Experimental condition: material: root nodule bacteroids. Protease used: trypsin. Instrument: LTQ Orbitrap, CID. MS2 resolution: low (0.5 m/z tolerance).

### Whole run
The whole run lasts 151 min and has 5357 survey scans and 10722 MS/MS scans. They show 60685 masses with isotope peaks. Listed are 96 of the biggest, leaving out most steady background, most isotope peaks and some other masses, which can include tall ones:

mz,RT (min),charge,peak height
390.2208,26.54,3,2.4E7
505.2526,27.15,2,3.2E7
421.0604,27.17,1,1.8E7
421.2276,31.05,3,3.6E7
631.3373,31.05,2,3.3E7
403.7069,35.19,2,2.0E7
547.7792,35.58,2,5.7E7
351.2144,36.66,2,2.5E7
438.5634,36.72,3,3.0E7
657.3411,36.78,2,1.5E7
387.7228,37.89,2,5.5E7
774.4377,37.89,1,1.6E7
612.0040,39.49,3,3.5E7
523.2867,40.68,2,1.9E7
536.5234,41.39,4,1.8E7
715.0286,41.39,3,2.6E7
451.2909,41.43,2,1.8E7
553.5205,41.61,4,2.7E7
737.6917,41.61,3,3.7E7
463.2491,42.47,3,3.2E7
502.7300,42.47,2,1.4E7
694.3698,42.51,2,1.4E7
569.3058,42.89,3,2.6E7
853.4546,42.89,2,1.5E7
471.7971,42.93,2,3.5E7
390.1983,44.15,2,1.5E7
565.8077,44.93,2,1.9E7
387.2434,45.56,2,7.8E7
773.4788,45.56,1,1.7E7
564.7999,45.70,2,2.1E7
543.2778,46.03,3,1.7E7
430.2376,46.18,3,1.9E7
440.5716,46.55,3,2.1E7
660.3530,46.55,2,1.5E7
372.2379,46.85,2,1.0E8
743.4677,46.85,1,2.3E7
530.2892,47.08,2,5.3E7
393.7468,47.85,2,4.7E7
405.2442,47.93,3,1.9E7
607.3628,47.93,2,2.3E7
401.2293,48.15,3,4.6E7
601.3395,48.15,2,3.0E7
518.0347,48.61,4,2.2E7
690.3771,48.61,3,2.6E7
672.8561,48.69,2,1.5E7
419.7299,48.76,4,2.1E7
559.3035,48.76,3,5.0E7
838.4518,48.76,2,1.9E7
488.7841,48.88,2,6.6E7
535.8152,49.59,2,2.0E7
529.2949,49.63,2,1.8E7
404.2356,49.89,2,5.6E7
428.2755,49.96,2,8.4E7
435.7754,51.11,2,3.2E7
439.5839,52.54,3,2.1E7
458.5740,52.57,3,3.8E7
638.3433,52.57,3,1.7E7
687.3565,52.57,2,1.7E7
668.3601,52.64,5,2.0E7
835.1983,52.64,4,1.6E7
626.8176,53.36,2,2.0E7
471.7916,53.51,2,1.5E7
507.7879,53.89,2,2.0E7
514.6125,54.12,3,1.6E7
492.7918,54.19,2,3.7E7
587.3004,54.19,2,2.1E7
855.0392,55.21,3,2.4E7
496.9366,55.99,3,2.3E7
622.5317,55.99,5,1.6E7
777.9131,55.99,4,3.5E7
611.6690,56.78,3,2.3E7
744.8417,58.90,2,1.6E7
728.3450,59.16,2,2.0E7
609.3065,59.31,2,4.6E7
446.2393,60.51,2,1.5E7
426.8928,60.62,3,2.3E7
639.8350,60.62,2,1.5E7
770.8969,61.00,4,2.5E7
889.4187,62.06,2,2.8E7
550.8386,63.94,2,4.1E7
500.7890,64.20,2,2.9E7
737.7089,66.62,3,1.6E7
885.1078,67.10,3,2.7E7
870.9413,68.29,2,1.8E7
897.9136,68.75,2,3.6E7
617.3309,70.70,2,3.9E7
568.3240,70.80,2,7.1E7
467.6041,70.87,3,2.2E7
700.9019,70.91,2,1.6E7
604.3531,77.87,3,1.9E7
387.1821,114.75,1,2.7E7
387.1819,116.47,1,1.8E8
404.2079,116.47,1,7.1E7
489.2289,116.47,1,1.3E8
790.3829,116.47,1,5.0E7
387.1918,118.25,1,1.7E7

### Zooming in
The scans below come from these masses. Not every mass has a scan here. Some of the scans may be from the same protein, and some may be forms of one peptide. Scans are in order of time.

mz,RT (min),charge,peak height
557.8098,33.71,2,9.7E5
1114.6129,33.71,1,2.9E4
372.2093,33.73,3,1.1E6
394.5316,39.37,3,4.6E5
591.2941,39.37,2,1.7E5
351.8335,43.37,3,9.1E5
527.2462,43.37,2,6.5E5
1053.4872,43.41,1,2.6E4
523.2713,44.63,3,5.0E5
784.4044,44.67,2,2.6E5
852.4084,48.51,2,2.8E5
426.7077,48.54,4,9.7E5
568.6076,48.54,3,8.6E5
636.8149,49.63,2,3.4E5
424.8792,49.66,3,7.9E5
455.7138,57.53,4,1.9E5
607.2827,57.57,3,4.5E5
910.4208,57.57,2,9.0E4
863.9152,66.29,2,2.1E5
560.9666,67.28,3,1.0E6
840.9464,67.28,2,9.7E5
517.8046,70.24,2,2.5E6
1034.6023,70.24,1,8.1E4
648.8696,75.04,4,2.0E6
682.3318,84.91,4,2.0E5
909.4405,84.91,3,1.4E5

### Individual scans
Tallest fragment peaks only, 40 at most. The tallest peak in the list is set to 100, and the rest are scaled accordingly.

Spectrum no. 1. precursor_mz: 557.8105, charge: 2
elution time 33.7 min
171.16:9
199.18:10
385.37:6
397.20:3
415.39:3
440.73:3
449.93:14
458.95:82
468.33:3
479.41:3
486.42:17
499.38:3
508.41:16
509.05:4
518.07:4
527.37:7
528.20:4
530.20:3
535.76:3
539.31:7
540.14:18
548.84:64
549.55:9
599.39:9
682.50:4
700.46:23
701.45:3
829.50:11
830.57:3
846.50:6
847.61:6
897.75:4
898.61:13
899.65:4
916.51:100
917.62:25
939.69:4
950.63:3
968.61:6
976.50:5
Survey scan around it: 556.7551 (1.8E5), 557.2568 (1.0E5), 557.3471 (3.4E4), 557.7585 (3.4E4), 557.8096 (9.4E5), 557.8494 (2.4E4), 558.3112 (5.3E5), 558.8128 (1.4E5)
Top candidate: VVSETLTTHK - very strong, 99%
Assignments:
171.16	a2
199.18	b2
385.37	y3
397.20	b4-H2O
449.93	y8-H2O²⁺
458.95	y8²⁺
468.33	y4-H2O
486.42	y4
508.41	y9²⁺
548.84	parent-H2O²⁺
599.39	y5
682.50	y6-H2O
700.46	y6
701.45	y6+i
829.50	y7
830.57	y7+i
898.61	y8-H2O
899.65	y8-H2O+i
916.51	y8
917.62	y8+i
950.63	b9-H2O
968.61	b9

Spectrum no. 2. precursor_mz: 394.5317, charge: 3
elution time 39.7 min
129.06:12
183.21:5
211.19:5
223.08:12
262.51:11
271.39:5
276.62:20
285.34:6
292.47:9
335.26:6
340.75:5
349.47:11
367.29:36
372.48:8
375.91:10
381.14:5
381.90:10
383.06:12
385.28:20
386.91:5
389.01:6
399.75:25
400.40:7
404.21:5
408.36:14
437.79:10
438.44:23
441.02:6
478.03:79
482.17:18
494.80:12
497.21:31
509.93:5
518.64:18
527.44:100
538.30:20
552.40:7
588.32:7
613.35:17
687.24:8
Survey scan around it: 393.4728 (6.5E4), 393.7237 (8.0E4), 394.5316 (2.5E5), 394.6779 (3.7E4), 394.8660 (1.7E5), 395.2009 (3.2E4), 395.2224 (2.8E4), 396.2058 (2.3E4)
Top candidate: KVFGHMDYGK - very strong, 99%
Assignments:
211.19	b2-NH3
285.34	b5²⁺
367.29	y3
375.91	y6²⁺
408.36	b7²⁺
478.03	y8²⁺
482.17	y4
518.64	b9²⁺ or y9-H2O²⁺
527.44	y9²⁺
552.40	b5-NH3
613.35	y5

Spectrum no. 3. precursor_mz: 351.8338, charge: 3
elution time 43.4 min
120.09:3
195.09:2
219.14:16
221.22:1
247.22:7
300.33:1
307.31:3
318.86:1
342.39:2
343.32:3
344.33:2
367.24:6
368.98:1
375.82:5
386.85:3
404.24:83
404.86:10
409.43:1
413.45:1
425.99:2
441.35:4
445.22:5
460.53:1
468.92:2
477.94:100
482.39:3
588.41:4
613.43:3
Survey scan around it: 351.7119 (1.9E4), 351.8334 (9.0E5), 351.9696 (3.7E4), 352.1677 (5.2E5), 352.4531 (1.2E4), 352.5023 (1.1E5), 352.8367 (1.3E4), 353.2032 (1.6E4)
Relative to scan 2, the neutral mass is about 128.09 Da lighter. Recurring here: scan 2's y4, y5, y6²⁺ and y8²⁺.
Top candidate: VFGHMDYGK - very strong, 99%
Assignments:
120.09	imm. F
219.14	a2
247.22	b2
307.31	y5²⁺
375.82	y6²⁺
404.24	y7²⁺
441.35	b4
477.94	y8²⁺
482.39	y4
613.43	y5

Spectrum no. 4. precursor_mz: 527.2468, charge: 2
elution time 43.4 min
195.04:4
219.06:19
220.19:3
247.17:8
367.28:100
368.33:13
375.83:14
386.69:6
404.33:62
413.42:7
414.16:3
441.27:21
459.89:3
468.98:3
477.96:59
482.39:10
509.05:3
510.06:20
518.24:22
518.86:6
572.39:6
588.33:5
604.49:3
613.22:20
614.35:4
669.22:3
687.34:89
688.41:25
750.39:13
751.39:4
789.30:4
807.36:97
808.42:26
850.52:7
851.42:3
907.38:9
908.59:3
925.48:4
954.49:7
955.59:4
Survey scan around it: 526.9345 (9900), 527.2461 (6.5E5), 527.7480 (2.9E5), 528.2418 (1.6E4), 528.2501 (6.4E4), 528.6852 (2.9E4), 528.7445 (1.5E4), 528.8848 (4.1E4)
Same neutral mass as scan 3, in a different charge state and at about the same time. The peaks in common include scan 3's b2, b4, y4, y5, y6²⁺, y7²⁺ and y8²⁺.
Top candidate: VFGHMDYGK - very strong, 99%
Assignments:
219.06	a2
247.17	b2
367.28	y3
368.33	y3+i
375.83	y6²⁺
404.33	y7²⁺
441.27	b4
477.96	y8²⁺
482.39	y4
518.24	parent-H2O²⁺
572.39	b5
613.22	y5
614.35	y5+i
687.34	b6
688.41	b6+i
750.39	y6
751.39	y6+i
789.30	y7-H2O
807.36	y7
808.42	y7+i
850.52	b7
851.42	b7+i
907.38	b8
954.49	y8
955.59	y8+i

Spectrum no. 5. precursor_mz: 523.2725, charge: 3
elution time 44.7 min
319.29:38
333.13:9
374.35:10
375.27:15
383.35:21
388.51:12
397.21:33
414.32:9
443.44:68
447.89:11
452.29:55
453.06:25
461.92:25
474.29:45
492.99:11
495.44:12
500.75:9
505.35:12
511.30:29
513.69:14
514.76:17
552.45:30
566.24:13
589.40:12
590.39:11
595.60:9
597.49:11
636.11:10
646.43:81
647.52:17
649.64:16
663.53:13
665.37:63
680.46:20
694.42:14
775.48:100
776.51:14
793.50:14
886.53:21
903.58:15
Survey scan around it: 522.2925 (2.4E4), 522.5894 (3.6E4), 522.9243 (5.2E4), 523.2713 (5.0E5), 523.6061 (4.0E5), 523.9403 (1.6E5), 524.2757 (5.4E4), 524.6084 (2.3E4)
Top candidate: VTHDVIQEGDVVEK - very strong, 99%
Assignments:
375.27	y3
388.51	y7²⁺ or b7-H2O²⁺
397.21	b7²⁺
452.29	y8²⁺
461.92	b8²⁺
474.29	y4
552.45	b5
589.40	y5
597.49	b11²⁺
646.43	y6
647.52	y6+i
665.37	b6
775.48	y7
776.51	y7+i
793.50	b7
903.58	y8

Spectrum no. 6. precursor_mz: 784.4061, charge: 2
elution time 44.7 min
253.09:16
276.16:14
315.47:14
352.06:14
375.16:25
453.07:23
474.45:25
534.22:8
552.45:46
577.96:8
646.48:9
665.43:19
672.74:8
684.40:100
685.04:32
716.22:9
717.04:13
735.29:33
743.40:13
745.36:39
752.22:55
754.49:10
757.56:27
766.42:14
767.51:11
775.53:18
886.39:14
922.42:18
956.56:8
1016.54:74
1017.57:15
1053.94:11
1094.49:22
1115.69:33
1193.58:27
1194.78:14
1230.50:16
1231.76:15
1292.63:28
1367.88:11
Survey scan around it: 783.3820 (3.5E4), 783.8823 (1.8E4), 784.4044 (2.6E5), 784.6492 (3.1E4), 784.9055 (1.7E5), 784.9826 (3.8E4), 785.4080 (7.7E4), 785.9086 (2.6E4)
Same neutral mass as scan 5, in a different charge state and at about the same time. Recurring here: scan 5's b5, b6, y3, y4 and y6.
Top candidate: VTHDVIQEGDVVEK - very strong, 99%
Assignments:
276.16	y2
375.16	y3
453.07	b4
474.45	y4
534.22	b5-H2O
552.45	b5
646.48	y6
665.43	b6
684.40	y12²⁺
735.29	y13²⁺
886.39	y8-NH3
922.42	b8
1016.54	y9
1017.57	y9+i
1094.49	b10
1115.69	y10
1193.58	b11
1194.78	b11+i
1230.50	y11
1292.63	b12
1367.88	y12

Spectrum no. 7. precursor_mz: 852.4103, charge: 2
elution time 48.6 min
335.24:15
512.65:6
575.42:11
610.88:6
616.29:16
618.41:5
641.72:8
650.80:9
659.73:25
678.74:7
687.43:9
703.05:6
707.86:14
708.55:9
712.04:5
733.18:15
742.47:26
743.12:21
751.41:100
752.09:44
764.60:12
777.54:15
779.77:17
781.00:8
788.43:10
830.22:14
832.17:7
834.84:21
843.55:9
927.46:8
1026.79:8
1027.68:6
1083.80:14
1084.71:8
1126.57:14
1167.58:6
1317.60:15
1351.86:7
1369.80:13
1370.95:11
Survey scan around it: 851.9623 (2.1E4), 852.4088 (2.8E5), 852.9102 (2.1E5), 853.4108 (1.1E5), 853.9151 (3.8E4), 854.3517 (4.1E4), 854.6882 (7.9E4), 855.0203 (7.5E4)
Top candidate: MAPSPHGVYWKDGMK - very strong, 99%
Assignments:
335.24	y3
610.88	y10²⁺
659.73	y11²⁺
703.05	y12²⁺
742.47	y13-H2O²⁺
751.41	y13²⁺
764.60	y6
777.54	b8
779.77	b14²⁺
843.55	parent-H2O²⁺
927.46	y7
1026.79	y8
1027.68	y8+i
1083.80	y9
1084.71	y9+i
1126.57	b10
1317.60	y11
1351.86	b12-H2O
1369.80	b12
1370.95	b12+i

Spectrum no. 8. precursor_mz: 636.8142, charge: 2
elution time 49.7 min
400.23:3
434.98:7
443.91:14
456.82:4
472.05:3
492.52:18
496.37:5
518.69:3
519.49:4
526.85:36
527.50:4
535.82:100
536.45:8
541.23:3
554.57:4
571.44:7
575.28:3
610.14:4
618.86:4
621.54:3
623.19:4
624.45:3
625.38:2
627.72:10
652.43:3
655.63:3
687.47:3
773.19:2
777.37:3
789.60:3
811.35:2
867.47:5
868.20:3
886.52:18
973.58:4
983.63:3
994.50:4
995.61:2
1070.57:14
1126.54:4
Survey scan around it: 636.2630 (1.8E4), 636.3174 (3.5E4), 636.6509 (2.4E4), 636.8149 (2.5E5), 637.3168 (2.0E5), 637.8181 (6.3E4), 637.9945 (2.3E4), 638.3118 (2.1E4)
Against scan 7, this peptide measures about 431.19 Da lighter. Shared peaks include that scan's b8 and b10. Shifted by that mass, divided by the ion's charge: that scan's y7 to 496.37 (y3 here), y9 to 652.43 (y5 here), y11 to 886.52 (y7 here), y11²⁺ to 443.91 (y7²⁺ here), y13²⁺ to 535.82 (y9²⁺ here).
Top candidate: MAPSPHGVYWK - very strong, 99%
Assignments:
443.91	y7²⁺
496.37	y3
526.85	y9-H2O²⁺
535.82	y9²⁺
571.44	y10²⁺
627.72	parent-H2O²⁺
652.43	y5
777.37	b8
886.52	y7
973.58	y8
1070.57	y9
1126.54	b10

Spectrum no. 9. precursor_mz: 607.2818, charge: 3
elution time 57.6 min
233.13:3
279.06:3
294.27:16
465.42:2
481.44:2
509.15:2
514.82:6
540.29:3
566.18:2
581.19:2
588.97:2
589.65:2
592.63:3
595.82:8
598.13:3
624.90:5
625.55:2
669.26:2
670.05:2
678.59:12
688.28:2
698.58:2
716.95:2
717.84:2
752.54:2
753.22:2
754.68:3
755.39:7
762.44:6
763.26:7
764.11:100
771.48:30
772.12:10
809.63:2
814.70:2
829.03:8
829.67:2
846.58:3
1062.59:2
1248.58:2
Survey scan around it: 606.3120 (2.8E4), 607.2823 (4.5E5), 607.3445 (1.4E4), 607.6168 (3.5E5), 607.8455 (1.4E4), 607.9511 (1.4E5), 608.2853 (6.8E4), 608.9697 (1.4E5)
Top candidate: YDWFNDEKNKADFK - strong, 90%
Assignments:
279.06	b2
294.27	y2
514.82	y12³⁺
595.82	y10-H2O²⁺
678.59	y11²⁺
762.44	y12-H2O²⁺
764.11	b12²⁺
771.48	y12²⁺

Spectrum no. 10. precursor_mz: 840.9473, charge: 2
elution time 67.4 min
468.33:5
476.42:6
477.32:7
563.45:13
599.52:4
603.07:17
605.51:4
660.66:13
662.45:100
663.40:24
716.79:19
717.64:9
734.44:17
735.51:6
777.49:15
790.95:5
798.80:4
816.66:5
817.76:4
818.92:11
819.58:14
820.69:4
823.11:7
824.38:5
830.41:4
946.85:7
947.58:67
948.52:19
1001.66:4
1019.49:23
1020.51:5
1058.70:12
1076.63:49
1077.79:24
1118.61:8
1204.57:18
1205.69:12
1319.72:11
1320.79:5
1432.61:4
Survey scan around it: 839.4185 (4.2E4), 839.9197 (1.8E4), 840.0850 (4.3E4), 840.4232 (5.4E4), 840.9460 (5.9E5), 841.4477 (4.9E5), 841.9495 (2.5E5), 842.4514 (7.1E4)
Top candidate: TFLDKEIGDVSTLSR - very strong, 99%
Assignments:
476.42	y4
477.32	b4
563.45	y5
603.07	y11²⁺
605.51	b5
660.66	y12²⁺
662.45	y6
663.40	y6+i
734.44	b6
735.51	b6+i
777.49	y7
830.41	b7-NH3
947.58	y9
948.52	y9+i
1001.66	b9-H2O
1019.49	b9
1020.51	b9+i
1058.70	y10-H2O
1076.63	y10
1077.79	y10+i
1118.61	b10
1204.57	y11
1205.69	b11
1319.72	y12
1320.79	y12+i

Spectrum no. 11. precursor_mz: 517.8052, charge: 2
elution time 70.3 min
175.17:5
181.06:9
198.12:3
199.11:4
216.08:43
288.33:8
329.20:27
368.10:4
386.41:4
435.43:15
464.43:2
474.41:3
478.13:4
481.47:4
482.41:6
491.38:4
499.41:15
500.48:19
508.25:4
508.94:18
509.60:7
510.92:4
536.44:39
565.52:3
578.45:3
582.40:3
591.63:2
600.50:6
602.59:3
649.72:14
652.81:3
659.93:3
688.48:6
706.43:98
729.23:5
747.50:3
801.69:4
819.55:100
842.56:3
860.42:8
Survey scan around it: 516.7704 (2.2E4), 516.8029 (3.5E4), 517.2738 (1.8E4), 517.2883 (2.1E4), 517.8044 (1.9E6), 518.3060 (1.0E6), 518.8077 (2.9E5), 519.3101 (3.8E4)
Top candidate: SQLGLTFIR - very strong, 99%
Assignments:
175.17	y1
198.12	b2-H2O
199.11	b2-NH3
216.08	b2
288.33	y2
329.20	b3
386.41	b4
435.43	y3
474.41	y8²⁺
481.47	b5-H2O
482.41	b5-NH3
499.41	b5
508.94	parent-H2O²⁺
536.44	y4
582.40	b6-H2O
600.50	b6
649.72	y5
688.48	y6-H2O
706.43	y6
747.50	b7
801.69	y7-H2O
819.55	y7
842.56	b8-H2O
860.42	b8

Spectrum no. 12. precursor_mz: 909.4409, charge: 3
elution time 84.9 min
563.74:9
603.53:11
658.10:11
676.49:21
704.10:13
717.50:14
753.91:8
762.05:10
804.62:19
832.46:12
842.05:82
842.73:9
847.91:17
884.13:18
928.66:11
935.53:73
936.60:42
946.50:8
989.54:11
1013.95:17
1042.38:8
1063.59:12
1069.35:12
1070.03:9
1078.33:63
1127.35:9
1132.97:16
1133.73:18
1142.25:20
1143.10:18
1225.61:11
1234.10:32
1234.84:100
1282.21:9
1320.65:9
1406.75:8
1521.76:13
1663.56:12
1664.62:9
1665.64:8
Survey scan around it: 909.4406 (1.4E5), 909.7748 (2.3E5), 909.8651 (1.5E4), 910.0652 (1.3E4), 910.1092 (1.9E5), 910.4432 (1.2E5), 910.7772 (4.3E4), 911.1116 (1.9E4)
Top candidate: ADQEKEMQWFIDAAKPFQGMDIK - very strong, 99%
Assignments:
603.53	y11²⁺
704.10	b11²⁺
717.50	y13²⁺
832.46	b7 or b14²⁺
884.13	y15²⁺
935.53	y8
936.60	y8+i
1013.95	y17²⁺
1063.59	y9
1078.33	y18²⁺
1142.25	y19²⁺
1234.10	b21²⁺
1320.65	y12
1406.75	b11
1521.76	b12

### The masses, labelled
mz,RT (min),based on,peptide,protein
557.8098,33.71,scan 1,VVSETLTTHK,Carbohydrate ABC transporter substrate-binding protein (A0A3S3VJV0)
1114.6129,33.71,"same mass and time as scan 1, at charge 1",VVSETLTTHK,Carbohydrate ABC transporter substrate-binding protein (A0A3S3VJV0)
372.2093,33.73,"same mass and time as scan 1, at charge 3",VVSETLTTHK,Carbohydrate ABC transporter substrate-binding protein (A0A3S3VJV0)
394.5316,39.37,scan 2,KVFGHMDYGK,Carbohydrate ABC transporter substrate-binding protein (A0A3S3VJV0)
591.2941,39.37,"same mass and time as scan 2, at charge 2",KVFGHMDYGK,Carbohydrate ABC transporter substrate-binding protein (A0A3S3VJV0)
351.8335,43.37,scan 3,VFGHMDYGK,Carbohydrate ABC transporter substrate-binding protein (A0A3S3VJV0)
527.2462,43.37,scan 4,VFGHMDYGK,Carbohydrate ABC transporter substrate-binding protein (A0A3S3VJV0)
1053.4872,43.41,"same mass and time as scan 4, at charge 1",VFGHMDYGK,Carbohydrate ABC transporter substrate-binding protein (A0A3S3VJV0)
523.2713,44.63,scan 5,VTHDVIQEGDVVEK,Carbohydrate ABC transporter substrate-binding protein (A0A3S3VJV0)
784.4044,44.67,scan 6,VTHDVIQEGDVVEK,Carbohydrate ABC transporter substrate-binding protein (A0A3S3VJV0)
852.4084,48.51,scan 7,MAPSPHGVYWKDGMK,Carbohydrate ABC transporter substrate-binding protein (A0A3S3VJV0)
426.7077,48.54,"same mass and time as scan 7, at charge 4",MAPSPHGVYWKDGMK,Carbohydrate ABC transporter substrate-binding protein (A0A3S3VJV0)
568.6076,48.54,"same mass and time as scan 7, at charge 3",MAPSPHGVYWKDGMK,Carbohydrate ABC transporter substrate-binding protein (A0A3S3VJV0)
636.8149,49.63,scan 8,MAPSPHGVYWK,Carbohydrate ABC transporter substrate-binding protein (A0A3S3VJV0)
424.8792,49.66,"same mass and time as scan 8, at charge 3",MAPSPHGVYWK,Carbohydrate ABC transporter substrate-binding protein (A0A3S3VJV0)
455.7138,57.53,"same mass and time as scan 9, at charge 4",YDWFNDEKNKADFK,Carbohydrate ABC transporter substrate-binding protein (A0A3S3VJV0)
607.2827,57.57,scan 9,YDWFNDEKNKADFK,Carbohydrate ABC transporter substrate-binding protein (A0A3S3VJV0)
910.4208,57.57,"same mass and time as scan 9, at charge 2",YDWFNDEKNKADFK,Carbohydrate ABC transporter substrate-binding protein (A0A3S3VJV0)
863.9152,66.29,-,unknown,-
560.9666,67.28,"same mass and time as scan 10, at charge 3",TFLDKEIGDVSTLSR,Carbohydrate ABC transporter substrate-binding protein (A0A3S3VJV0)
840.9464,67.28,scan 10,TFLDKEIGDVSTLSR,Carbohydrate ABC transporter substrate-binding protein (A0A3S3VJV0)
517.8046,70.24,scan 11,SQLGLTFIR,Carbohydrate ABC transporter substrate-binding protein (A0A3S3VJV0)
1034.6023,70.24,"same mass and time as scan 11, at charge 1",SQLGLTFIR,Carbohydrate ABC transporter substrate-binding protein (A0A3S3VJV0)
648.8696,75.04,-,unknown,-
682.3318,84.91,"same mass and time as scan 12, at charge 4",ADQEKEMQWFIDAAKPFQGMDIK,Carbohydrate ABC transporter substrate-binding protein (A0A3S3VJV0)
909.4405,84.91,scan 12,ADQEKEMQWFIDAAKPFQGMDIK,Carbohydrate ABC transporter substrate-binding protein (A0A3S3VJV0)

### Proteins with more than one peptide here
- Scans 1, 2, 3, 4, 5, 6, 7, 8, 9, 10, 11 and 12: 10 peptides of Carbohydrate ABC transporter substrate-binding protein (ELI03_31125, A0A3S3VJV0). These scans cover residues 29-76, 94-107, 191-204, 236-245, 372-386 and 426-434 of its 574 residues.